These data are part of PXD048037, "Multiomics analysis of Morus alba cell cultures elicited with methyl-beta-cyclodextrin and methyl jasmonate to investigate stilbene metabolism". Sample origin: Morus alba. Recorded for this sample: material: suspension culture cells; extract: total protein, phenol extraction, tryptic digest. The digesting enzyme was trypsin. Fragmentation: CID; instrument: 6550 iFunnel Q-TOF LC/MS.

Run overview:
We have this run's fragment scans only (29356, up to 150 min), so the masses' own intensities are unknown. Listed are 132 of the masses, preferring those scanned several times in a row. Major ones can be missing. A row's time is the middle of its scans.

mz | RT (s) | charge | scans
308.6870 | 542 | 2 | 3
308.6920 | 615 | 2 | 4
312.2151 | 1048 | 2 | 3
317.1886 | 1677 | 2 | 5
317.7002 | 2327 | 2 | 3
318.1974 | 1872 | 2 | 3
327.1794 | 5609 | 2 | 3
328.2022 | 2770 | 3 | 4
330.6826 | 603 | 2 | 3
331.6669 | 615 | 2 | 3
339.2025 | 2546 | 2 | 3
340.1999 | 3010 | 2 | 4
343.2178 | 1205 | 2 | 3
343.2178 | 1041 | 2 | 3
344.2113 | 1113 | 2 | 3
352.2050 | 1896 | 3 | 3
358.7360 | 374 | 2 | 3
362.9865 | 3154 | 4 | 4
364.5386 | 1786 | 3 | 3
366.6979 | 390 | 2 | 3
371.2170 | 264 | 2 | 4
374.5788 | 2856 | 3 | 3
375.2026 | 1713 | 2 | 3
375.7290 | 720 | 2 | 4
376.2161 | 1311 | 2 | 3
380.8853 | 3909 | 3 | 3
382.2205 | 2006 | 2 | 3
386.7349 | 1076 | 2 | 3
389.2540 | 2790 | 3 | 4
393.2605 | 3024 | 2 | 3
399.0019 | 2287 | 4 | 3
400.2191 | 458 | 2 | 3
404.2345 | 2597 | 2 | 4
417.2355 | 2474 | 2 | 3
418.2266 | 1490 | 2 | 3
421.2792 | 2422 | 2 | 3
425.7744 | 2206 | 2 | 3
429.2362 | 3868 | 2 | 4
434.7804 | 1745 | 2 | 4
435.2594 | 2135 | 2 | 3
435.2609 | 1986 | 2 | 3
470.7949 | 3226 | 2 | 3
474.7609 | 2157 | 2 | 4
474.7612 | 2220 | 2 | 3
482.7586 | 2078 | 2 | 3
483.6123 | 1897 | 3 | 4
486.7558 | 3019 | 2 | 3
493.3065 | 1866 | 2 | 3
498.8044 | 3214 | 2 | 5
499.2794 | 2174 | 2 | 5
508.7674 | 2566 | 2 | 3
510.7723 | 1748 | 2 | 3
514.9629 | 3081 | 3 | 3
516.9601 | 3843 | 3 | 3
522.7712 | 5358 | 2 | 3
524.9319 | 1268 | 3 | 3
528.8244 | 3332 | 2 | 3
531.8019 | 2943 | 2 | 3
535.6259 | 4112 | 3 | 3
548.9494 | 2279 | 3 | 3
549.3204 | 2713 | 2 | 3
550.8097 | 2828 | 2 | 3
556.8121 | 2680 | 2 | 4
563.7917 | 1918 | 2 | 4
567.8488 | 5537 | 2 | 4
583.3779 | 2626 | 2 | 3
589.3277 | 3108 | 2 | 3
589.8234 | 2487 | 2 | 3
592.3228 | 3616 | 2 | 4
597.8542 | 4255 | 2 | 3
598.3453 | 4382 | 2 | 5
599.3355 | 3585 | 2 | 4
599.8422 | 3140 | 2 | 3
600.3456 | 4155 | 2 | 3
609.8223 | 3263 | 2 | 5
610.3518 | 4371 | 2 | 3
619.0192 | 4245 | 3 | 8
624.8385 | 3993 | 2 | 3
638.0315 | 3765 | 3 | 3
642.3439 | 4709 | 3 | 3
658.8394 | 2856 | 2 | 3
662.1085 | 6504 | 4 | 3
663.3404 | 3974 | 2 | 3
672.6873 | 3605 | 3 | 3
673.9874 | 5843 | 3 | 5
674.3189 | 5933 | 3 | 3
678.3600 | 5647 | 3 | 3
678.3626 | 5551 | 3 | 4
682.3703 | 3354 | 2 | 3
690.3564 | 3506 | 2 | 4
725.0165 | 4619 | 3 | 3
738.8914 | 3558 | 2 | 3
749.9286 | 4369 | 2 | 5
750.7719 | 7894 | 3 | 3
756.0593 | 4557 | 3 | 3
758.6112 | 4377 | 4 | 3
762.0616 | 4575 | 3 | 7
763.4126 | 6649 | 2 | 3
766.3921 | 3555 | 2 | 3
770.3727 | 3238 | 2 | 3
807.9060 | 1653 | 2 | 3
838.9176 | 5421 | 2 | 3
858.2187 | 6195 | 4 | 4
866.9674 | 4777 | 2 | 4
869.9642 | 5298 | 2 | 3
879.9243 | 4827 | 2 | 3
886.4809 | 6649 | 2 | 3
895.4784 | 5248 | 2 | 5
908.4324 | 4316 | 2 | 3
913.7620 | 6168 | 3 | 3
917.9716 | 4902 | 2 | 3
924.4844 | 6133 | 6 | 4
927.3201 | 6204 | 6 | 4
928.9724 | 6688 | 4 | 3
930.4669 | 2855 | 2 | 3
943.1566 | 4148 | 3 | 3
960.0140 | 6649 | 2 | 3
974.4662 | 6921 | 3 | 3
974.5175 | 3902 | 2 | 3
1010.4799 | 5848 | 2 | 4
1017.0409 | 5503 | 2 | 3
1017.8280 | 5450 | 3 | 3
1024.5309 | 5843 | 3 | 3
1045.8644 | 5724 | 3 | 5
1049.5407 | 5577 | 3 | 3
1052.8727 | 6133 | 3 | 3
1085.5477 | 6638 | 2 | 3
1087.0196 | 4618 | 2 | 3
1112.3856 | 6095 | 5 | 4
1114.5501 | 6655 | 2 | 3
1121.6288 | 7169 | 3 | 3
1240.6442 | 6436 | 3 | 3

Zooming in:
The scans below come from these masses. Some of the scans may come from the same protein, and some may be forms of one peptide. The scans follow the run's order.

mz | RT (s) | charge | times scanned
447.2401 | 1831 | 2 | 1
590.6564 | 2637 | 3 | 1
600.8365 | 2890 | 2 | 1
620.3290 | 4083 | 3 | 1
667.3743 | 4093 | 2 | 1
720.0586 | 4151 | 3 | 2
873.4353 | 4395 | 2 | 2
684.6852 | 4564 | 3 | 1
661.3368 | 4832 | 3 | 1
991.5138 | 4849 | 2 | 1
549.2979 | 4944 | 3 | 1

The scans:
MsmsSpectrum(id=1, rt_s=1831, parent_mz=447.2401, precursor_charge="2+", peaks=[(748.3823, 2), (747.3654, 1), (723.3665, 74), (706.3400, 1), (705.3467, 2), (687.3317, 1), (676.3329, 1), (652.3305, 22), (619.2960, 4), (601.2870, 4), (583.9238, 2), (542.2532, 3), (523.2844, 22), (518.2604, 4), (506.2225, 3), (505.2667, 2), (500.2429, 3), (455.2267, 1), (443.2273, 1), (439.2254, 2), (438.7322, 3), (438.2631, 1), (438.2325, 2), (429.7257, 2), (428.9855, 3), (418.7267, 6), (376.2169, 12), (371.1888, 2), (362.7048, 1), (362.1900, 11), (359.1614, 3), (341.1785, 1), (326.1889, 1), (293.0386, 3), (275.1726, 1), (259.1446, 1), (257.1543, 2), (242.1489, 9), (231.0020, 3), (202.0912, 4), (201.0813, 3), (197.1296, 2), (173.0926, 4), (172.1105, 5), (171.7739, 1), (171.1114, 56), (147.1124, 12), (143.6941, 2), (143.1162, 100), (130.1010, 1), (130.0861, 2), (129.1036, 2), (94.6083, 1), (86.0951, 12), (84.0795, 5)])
Fragment annotation: 147.11 -> y1, 275.17 -> y2, 376.22 -> y3, 523.28 -> y4, 652.33 -> y5, 723.37 -> y6, 362.19 -> y6^2+, 418.73 -> y7^2+, 171.11 -> b2, 242.15 -> b3, 371.19 -> b4, 518.26 -> b5, 747.37 -> b7, 129.10 -> y1-H2O, 130.09 -> y1-NH3, 705.35 -> y6-H2O, 706.34 -> y6-NH3, 500.24 -> b5-H2O, 601.29 -> b6-H2O, 143.12 -> a2, 438.23 -> p-H2O^2+, 438.73 -> p-NH3^2+, 506.22 -> internal-EFTQ, 84.08 -> imm(K-NH3), 86.10 -> imm(L/I)
Putative peptide: GLAEFTQK
Conf.: 99%
Alternative assignments: n/a

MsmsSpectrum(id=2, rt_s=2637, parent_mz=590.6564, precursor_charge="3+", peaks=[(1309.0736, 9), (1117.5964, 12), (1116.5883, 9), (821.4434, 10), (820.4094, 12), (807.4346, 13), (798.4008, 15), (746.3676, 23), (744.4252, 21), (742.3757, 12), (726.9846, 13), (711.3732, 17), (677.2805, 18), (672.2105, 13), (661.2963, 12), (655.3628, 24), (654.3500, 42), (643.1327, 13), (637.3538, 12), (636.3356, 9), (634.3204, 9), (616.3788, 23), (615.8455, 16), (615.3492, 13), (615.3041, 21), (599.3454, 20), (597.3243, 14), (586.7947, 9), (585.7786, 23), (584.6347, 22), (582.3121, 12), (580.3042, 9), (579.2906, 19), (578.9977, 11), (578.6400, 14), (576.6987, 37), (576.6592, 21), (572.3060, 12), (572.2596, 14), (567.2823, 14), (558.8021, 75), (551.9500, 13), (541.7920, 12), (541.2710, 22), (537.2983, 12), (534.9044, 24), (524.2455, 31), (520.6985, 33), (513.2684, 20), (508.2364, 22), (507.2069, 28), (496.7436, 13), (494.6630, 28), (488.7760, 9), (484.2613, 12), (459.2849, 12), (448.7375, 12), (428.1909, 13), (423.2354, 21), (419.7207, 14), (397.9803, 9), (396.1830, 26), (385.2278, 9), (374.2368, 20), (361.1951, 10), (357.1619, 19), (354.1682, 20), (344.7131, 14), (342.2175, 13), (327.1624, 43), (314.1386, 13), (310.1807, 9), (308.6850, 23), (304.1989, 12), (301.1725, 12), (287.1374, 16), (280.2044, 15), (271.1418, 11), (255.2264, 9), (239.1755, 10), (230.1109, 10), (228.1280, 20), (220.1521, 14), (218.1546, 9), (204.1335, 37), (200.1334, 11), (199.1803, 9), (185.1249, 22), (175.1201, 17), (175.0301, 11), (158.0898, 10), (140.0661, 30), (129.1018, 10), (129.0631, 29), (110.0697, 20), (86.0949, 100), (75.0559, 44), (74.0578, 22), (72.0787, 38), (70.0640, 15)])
Fragment annotation: 204.13 -> y2, 374.24 -> y4, 616.38 -> y6, 744.43 -> y8, 1116.59 -> y12, 558.80 -> y12^2+, 615.35 -> y13^2+, 821.44 -> y17^2+, 428.19 -> b5, 541.27 -> b6, 654.35 -> b7, 129.10 -> y1-H2O, 599.35 -> y6-NH3, 524.25 -> b6-NH3, 636.34 -> b7-H2O, 158.09 -> a3, 230.11 -> internal-TGA, 70.06 -> imm(P), 72.08 -> imm(V), 86.09 -> imm(L/I), 615.85 -> y13^2+ isotope, 1117.60 -> y12 isotope
Putative peptide: GAGQNIIPSSTGAAK[+43.0058]AVGK
Conf.: 40%
Alternative assignments: other (60%)

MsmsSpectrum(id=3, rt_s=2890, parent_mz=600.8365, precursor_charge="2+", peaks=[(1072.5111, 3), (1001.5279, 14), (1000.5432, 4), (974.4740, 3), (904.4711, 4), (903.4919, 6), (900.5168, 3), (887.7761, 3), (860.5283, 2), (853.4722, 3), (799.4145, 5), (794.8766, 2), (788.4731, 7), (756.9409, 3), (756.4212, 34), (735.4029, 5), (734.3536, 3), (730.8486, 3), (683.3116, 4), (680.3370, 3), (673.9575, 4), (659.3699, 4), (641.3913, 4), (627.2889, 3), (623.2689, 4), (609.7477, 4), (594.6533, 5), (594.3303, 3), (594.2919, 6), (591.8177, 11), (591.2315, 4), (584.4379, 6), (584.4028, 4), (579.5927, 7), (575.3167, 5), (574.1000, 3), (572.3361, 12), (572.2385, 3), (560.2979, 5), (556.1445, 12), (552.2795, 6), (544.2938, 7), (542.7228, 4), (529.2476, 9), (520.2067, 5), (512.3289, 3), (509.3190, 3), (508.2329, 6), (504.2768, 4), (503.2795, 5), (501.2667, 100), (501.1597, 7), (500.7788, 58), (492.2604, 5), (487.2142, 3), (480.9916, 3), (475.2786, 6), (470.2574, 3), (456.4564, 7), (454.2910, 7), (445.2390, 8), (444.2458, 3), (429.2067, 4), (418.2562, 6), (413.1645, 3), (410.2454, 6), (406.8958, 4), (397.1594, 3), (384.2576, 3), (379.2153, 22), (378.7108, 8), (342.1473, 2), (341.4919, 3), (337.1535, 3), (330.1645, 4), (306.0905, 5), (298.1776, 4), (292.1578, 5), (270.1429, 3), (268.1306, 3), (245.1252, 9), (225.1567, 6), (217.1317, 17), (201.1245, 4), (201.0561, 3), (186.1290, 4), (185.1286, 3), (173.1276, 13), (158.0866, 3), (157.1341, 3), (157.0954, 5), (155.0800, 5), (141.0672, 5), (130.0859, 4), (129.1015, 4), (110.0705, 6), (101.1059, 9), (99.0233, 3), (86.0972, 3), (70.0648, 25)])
Fragment annotation: 475.28 -> y5, 572.34 -> y6, 659.37 -> y7, 756.42 -> y8, 378.71 -> y8^2+, 903.49 -> y9, 1000.54 -> y10, 500.78 -> y10^2+, 544.29 -> y11^2+, 201.12 -> b2, 298.18 -> b3, 445.24 -> b4, 129.10 -> y1-H2O, 130.09 -> y1-NH3, 492.26 -> y10-NH3^2+, 173.13 -> a2, 591.82 -> p-H2O^2+, 70.06 -> imm(P), 86.10 -> imm(L/I), 101.11 -> imm(K)
Putative peptide: LSPFPSPGVATK
Conf.: 99%
Alternative assignments: n/a

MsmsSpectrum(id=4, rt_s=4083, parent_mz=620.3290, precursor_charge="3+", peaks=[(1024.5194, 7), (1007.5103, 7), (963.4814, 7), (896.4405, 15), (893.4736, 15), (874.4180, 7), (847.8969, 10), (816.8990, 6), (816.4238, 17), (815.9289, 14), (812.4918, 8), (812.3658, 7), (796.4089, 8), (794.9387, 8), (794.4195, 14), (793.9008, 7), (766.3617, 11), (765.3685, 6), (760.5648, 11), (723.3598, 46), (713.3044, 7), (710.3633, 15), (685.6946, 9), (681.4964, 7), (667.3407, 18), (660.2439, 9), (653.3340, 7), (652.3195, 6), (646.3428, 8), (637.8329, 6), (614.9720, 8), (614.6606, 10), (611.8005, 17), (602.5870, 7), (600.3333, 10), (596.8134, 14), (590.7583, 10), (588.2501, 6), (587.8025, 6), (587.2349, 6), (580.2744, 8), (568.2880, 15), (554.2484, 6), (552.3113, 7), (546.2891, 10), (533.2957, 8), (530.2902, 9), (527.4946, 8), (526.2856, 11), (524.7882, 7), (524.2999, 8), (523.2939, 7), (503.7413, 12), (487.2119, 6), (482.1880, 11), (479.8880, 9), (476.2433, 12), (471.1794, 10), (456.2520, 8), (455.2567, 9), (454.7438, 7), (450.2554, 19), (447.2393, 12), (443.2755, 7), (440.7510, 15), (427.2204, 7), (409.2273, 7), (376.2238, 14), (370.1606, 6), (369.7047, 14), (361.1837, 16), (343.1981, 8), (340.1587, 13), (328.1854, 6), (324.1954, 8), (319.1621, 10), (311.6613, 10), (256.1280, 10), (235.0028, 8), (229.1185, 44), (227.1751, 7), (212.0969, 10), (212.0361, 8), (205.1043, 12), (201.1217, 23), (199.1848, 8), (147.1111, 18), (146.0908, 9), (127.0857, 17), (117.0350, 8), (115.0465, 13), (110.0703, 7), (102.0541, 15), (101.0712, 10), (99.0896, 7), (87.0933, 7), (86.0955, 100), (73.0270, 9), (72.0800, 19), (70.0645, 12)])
Compared with scan 1, this peptide measures about 965.50 Da heavier. Shared peaks include that scan's y1, y3, y4, y5 and y6.
Fragment annotation: 147.11 -> y1, 376.22 -> y3, 523.29 -> y4, 652.32 -> y5, 723.36 -> y6, 893.47 -> y8, 447.24 -> y8^2+, 596.81 -> y10^2+, 646.34 -> y11^2+, 815.93 -> y14^2+, 229.12 -> b2, 667.34 -> b6, 637.83 -> y11-NH3^2+, 503.74 -> b9-NH3^2+, 201.12 -> a2, 614.66 -> p-NH3^3+, 340.16 -> internal-PNQ, 456.25 -> internal-VQK[+43.0058]G, 70.06 -> imm(P), 72.08 -> imm(V), 86.10 -> imm(L/I), 101.07 -> imm(Q), 102.05 -> imm(E), 816.42 -> y14^2+ isotope
Putative peptide: IDPNQVQK[+43.0058]GLAEFTQK
Conf.: 90%
Alternative assignments: n/a

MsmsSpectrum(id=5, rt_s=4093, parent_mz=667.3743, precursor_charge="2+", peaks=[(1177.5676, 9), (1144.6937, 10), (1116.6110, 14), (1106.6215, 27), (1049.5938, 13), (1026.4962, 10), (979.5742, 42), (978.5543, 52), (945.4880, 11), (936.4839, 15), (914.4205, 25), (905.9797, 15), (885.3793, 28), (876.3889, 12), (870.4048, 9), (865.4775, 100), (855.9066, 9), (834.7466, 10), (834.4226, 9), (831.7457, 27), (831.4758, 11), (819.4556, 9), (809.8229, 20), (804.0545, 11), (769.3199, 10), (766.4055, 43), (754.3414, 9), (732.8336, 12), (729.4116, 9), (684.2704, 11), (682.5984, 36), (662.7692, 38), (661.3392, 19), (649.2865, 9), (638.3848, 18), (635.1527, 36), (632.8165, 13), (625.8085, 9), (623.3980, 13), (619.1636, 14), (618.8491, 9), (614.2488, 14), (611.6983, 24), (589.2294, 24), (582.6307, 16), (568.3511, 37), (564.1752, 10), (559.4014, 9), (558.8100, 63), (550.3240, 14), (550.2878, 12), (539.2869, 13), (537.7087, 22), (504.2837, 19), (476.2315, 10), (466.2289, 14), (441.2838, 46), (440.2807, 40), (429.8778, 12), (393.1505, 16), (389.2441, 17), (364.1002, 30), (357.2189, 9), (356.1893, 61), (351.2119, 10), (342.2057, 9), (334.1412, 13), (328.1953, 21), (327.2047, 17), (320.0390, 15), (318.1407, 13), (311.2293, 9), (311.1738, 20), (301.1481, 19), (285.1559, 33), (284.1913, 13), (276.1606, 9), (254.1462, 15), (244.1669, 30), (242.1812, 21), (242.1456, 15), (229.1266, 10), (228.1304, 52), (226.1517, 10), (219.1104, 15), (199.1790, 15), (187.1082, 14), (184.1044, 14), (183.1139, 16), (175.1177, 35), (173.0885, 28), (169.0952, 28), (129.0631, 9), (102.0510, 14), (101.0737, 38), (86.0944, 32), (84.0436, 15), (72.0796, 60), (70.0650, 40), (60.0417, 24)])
Fragment annotation: 175.12 -> y1, 504.28 -> y4, 766.41 -> y6, 865.48 -> y7, 978.55 -> y8, 1049.59 -> y9, 1106.62 -> y10, 228.13 -> b3, 285.16 -> b4, 356.19 -> b5, 568.35 -> b7, 357.22 -> y3-H2O, 550.32 -> b7-H2O, 328.20 -> a5, 72.08 -> imm(V), 86.09 -> imm(L/I)
Putative peptide: GAVGALVVYD[+14.0157]ISR
Conf.: 85%
Alternative assignments: other (15%)

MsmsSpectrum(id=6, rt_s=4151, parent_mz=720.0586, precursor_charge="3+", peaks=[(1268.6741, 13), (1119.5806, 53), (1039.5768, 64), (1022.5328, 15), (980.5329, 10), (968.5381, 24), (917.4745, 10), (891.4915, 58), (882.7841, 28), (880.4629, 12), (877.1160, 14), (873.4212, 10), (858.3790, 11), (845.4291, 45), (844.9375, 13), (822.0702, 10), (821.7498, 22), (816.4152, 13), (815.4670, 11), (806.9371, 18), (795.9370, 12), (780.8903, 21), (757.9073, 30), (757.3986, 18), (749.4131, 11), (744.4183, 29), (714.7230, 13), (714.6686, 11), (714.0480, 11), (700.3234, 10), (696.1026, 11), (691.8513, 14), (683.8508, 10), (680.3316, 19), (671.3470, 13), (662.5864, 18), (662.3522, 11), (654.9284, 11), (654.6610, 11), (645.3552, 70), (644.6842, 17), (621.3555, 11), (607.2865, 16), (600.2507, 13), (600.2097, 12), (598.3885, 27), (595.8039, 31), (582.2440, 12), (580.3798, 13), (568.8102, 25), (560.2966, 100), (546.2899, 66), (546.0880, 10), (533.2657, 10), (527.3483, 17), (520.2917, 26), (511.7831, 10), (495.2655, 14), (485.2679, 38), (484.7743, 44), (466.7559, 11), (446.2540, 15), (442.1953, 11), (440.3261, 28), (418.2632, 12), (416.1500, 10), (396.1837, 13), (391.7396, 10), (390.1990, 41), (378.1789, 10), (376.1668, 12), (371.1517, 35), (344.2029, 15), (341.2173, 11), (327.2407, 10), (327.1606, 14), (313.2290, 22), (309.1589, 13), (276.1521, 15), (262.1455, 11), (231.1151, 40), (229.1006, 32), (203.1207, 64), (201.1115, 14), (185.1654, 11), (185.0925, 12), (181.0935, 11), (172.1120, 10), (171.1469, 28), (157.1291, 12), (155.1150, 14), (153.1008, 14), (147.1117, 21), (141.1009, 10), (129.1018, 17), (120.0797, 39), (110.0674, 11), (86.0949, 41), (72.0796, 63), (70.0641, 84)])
Fragment annotation: 147.11 -> y1, 276.15 -> y2, 390.20 -> y3, 546.29 -> y5, 645.36 -> y6, 744.42 -> y7, 891.49 -> y8, 446.25 -> y8^2+, 1022.53 -> y9, 1119.58 -> y10, 560.30 -> y10^2+, 595.80 -> y11^2+, 780.89 -> y15^2+, 816.42 -> y16^2+, 327.24 -> b3, 440.33 -> b4, 527.35 -> b5, 598.39 -> b6, 391.74 -> b8^2+, 968.54 -> b10, 484.77 -> b10^2+, 1039.58 -> b11, 520.29 -> b11^2+, 568.81 -> b12^2+, 757.40 -> b15^2+, 806.94 -> b16^2+, 129.10 -> y1-H2O, 680.33 -> y13-NH3^2+, 155.12 -> b3-H2O^2+, 580.38 -> b6-H2O, 418.26 -> b9-H2O^2+, 511.78 -> b11-NH3^2+, 714.05 -> p-H2O^3+, 185.09 -> internal-PS, 229.10 -> internal-PM, 376.17 -> internal-PMF, 442.20 -> internal-PSADA, 70.06 -> imm(P), 72.08 -> imm(V), 86.09 -> imm(L/I), 120.08 -> imm(F)
Putative peptide: KVVISAPSADAPMFVVGVNEK
Conf.: 99%
Alternative assignments: n/a

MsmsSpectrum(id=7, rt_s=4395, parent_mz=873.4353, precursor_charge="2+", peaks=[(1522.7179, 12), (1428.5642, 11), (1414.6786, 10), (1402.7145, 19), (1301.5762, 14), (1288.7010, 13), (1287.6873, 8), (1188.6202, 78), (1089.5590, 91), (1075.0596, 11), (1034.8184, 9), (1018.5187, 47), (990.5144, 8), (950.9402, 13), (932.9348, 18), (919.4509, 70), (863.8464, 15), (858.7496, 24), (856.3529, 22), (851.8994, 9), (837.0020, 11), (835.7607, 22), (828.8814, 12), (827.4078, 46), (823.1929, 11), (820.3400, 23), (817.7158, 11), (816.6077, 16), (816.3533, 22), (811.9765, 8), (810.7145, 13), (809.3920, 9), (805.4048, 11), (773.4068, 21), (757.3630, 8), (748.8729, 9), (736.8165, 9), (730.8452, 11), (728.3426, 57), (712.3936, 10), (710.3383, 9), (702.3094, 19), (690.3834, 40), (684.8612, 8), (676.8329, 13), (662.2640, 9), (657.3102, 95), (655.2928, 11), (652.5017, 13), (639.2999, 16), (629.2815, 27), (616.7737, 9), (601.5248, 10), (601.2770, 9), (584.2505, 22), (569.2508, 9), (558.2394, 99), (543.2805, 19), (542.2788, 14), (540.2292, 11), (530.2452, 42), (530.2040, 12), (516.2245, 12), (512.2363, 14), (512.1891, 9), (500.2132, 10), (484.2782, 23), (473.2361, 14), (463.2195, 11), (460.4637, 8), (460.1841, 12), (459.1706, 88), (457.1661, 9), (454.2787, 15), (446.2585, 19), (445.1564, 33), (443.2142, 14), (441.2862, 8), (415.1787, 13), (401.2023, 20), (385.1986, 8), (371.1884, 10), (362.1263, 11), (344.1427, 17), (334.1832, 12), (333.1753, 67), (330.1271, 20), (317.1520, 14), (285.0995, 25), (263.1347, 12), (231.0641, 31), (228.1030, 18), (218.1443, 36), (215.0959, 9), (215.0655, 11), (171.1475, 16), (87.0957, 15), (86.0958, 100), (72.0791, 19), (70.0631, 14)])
Fragment annotation: 333.18 -> y3, 446.26 -> y4, 690.38 -> y6, 805.40 -> y7, 919.45 -> y8, 1018.52 -> y9, 1089.56 -> y10, 1188.62 -> y11, 1287.69 -> y12, 1402.71 -> y13, 231.06 -> b2, 344.14 -> b3, 459.17 -> b4, 558.24 -> b5, 657.31 -> b6, 728.34 -> b7, 827.41 -> b8, 540.23 -> b5-H2O, 639.30 -> b6-H2O, 710.34 -> b7-H2O, 809.39 -> b8-H2O, 530.25 -> a5, 443.21 -> internal-DIDV, 473.24 -> internal-DPFI, 70.06 -> imm(P), 72.08 -> imm(V), 86.10 -> imm(L/I)
Putative peptide: DDIDVVAVNDPFIDAK
Conf.: 99%
Alternative assignments: n/a

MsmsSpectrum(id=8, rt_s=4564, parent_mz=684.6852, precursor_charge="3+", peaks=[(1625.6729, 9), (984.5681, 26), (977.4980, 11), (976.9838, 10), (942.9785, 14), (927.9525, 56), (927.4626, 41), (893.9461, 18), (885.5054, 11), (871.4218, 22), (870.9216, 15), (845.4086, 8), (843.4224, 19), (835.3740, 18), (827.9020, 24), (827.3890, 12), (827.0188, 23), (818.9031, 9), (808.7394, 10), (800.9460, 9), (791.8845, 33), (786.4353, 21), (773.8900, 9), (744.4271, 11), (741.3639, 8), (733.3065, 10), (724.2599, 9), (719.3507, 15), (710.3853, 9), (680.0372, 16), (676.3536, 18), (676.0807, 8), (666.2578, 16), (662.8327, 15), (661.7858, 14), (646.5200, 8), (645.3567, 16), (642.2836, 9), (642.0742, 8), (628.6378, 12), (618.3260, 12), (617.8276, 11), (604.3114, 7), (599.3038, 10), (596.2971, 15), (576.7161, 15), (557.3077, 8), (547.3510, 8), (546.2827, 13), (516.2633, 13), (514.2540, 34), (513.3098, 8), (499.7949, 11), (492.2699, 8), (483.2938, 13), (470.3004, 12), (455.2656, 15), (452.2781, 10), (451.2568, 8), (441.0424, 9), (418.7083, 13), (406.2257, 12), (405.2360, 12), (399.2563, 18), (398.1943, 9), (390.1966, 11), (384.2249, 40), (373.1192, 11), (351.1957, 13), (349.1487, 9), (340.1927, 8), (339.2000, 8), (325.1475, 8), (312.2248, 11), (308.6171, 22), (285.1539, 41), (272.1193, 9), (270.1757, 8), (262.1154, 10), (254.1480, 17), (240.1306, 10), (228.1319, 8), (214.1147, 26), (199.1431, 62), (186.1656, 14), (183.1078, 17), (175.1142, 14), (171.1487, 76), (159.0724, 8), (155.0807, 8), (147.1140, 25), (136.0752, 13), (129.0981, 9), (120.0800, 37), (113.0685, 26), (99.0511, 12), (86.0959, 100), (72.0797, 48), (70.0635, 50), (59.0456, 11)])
Relative to scan 6, this peptide measures about 106.12 Da lighter. Recurring here: scan 6's y1, y3, y5, y6 and y7.
Fragment annotation: 147.11 -> y1, 390.20 -> y3, 546.28 -> y5, 645.36 -> y6, 744.43 -> y7, 791.88 -> y15^2+, 827.39 -> y16^2+, 870.92 -> y17^2+, 927.46 -> y18^2+, 976.98 -> y19^2+, 199.14 -> b2, 312.22 -> b3, 399.26 -> b4, 470.30 -> b5, 452.28 -> b5-H2O, 171.15 -> a2, 70.06 -> imm(P), 72.08 -> imm(V), 86.10 -> imm(L/I), 120.08 -> imm(F), 871.42 -> y17^2+ isotope
Putative peptide: VVISAPSADAPMFVVGVNEK and a sodium ion in place of a proton (+21.982 Da), position not fixed by the fragments
Conf.: 90%
Alternative assignments: n/a

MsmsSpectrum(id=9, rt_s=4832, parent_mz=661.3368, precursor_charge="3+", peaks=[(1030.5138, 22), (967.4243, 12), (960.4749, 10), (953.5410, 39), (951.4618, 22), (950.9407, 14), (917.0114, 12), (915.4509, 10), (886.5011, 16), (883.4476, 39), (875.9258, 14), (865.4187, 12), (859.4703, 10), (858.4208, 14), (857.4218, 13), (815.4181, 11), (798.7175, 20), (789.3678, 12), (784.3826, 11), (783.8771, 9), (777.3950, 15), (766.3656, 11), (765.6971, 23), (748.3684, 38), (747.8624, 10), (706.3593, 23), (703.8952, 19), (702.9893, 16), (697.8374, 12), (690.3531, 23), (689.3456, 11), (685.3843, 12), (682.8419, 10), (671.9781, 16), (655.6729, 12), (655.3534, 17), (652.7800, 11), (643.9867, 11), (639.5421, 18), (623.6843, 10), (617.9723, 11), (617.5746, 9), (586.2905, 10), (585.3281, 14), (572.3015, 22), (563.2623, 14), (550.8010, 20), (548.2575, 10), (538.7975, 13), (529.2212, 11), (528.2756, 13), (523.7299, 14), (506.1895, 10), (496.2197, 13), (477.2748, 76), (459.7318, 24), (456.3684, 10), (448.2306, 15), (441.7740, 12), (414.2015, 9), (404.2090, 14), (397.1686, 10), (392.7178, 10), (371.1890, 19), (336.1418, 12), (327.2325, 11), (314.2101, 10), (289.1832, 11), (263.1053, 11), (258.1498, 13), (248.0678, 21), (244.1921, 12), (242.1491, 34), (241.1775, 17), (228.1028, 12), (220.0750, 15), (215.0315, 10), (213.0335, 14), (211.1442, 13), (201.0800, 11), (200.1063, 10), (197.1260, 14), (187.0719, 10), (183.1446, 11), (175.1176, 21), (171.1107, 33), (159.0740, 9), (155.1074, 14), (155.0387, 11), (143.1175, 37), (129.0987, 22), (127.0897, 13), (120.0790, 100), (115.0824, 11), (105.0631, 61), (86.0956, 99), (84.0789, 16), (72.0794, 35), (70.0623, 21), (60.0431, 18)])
Fragment annotation: 706.36 -> y6, 777.40 -> y7, 951.46 -> y9, 171.11 -> b2, 242.15 -> b3, 371.19 -> b4, 459.73 -> b8^2+, 689.35 -> b13^2+, 258.15 -> y2-H2O, 550.80 -> b10-H2O^2+, 143.12 -> a2, 655.67 -> p-NH3^3+, 60.04 -> imm(S), 84.08 -> imm(K-NH3), 86.10 -> imm(L/I), 120.08 -> imm(F)
Putative peptide: GLAEFTQK[+43.0058]LSSATTDLEK
Conf.: 30%
Alternative assignments: other (70%)

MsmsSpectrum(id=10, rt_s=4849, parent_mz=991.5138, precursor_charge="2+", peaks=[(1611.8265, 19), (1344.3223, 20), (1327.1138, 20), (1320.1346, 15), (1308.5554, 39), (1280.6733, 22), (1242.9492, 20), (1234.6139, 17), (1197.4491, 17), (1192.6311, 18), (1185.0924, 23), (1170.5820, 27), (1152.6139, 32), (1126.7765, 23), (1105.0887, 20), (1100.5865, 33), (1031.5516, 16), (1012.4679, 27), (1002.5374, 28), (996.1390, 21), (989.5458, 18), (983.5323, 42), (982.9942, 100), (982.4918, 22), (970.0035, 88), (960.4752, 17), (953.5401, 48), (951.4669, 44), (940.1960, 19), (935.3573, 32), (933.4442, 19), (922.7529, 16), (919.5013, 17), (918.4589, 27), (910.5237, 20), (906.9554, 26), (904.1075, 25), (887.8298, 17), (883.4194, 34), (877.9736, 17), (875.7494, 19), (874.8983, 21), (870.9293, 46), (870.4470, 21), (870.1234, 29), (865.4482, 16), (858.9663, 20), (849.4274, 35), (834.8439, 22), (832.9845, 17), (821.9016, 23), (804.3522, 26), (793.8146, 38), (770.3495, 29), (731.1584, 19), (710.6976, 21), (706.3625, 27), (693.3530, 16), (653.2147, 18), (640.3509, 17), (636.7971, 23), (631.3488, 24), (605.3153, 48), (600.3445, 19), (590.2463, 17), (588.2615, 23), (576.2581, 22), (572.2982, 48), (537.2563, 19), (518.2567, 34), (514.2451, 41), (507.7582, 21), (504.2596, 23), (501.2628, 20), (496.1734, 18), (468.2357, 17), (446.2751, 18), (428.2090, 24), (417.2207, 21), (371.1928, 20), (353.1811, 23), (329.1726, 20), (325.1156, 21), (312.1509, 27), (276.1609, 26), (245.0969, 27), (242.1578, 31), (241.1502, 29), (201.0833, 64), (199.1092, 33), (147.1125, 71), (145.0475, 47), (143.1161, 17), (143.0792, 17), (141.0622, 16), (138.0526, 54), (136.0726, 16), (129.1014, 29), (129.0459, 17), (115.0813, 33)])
Compared with scan 1, this peptide measures about 1088.55 Da heavier. Shared peaks include that scan's b4, b5 and y1. Moved by the same mass: that scan's y4 to 1611.83 (y14 here).
Fragment annotation: 147.11 -> y1, 276.16 -> y2, 504.26 -> y4, 605.32 -> y5, 706.36 -> y6, 951.47 -> y9, 1611.83 -> y14, 870.93 -> y15^2+, 371.19 -> b4, 518.26 -> b5, 918.46 -> b8, 1031.55 -> b9, 129.10 -> y1-H2O, 933.44 -> y9-H2O, 353.18 -> b4-H2O, 507.76 -> b9-NH3^2+, 1100.59 -> b10-H2O, 143.12 -> a2, 982.49 -> p-H2O^2+, 982.99 -> p-NH3^2+
Putative peptide: GLAEFTQK[+43.0058]LSSATTDLEK
Conf.: 80%
Alternative assignments: other (20%)

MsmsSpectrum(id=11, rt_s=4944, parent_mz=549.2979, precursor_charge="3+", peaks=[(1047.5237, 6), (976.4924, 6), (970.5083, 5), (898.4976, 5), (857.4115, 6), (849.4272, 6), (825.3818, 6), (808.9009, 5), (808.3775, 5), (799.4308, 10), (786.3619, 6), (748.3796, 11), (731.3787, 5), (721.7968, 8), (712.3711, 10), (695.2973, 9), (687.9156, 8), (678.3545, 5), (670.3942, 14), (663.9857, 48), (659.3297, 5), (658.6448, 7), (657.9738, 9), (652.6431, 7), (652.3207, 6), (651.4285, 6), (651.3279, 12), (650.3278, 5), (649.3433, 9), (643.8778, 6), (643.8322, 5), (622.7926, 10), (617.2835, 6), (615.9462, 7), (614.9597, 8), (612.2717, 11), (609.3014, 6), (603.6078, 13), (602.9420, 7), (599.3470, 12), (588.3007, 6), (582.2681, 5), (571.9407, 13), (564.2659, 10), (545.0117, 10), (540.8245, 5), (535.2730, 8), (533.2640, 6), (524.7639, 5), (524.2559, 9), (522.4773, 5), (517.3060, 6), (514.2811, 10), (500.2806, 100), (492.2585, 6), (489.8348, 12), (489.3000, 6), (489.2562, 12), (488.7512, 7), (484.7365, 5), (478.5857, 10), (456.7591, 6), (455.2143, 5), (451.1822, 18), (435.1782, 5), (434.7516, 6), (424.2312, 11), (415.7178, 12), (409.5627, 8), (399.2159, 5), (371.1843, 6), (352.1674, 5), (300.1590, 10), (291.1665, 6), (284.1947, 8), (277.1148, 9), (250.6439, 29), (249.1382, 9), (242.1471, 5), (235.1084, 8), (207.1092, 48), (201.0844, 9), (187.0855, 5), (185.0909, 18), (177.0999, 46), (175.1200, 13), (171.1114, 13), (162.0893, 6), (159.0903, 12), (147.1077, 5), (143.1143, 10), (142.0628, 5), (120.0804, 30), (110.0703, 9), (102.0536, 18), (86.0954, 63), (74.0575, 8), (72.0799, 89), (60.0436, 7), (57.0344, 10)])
Fragment annotation: 175.12 -> y1, 500.28 -> y4, 250.64 -> y4^2+, 599.35 -> y5, 670.39 -> y6, 799.43 -> y7, 898.50 -> y8, 235.11 -> b2, 451.18 -> b4, 564.27 -> b5, 748.38 -> b7, 976.49 -> b9, 1047.52 -> b10, 659.33 -> b6-H2O, 60.04 -> a1, 207.11 -> a2, 171.11 -> internal-AV, 284.19 -> internal-IAV, 72.08 -> imm(V), 86.10 -> imm(L/I), 102.05 -> imm(E), 120.08 -> imm(F)
Putative peptide: SFTDIIAVEAVPLDR
Conf.: 99%
Alternative assignments: n/a

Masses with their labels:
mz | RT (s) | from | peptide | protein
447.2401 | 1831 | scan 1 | GLAEFTQK | ATP synthase subunit delta', mitochondrial (W9QU14)
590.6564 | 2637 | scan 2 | GAGQNIIPSSTGAAK[+43.0058]AVGK (only a guess) | Glyceraldehyde-3-phosphate dehydrogenase (W9R0D7), if the peptide is right
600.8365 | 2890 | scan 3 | LSPFPSPGVATK | GBF-interacting protein 1 N-terminal domain-containing protein (W9QMQ8)
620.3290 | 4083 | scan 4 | IDPNQVQK[+43.0058]GLAEFTQK | ATP synthase subunit delta', mitochondrial (W9QU14)
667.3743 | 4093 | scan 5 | GAVGALVVYD[+14.0157]ISR | Ras-related protein RABA5c (W9RDQ1)
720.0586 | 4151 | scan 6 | KVVISAPSADAPMFVVGVNEK | Glyceraldehyde-3-phosphate dehydrogenase (W9R0D7)
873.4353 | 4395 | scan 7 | DDIDVVAVNDPFIDAK | Glyceraldehyde-3-phosphate dehydrogenase (W9R0D7)
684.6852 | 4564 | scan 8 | VVISAPSADAPMFVVGVNEK plus a sodium ion in place of a proton (+21.982 Da), site not determined | Glyceraldehyde-3-phosphate dehydrogenase (W9R0D7)
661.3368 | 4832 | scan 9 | GLAEFTQK[+43.0058]LSSATTDLEK (only a guess) | ATP synthase subunit delta', mitochondrial (W9QU14), if the peptide is right
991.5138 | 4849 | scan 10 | GLAEFTQK[+43.0058]LSSATTDLEK (uncertain) | ATP synthase subunit delta', mitochondrial (W9QU14), if the peptide is right
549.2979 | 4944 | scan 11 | SFTDIIAVEAVPLDR | ATP synthase subunit delta', mitochondrial (W9QU14)

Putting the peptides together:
- Scans 1, 4 and 11: 3 peptides of ATP synthase subunit delta', mitochondrial (L484_008025, W9QU14, Morus notabilis). These scans cover residues 143-173 of its 202 residues. Scans 9 and 10 may belong here too.
- Scans 6, 7 and 8: 3 peptides of Glyceraldehyde-3-phosphate dehydrogenase (L484_023933, W9R0D7, Morus notabilis). These scans cover residues 126-141 and 219-239 of its 440 residues. Scan 2 may belong here too.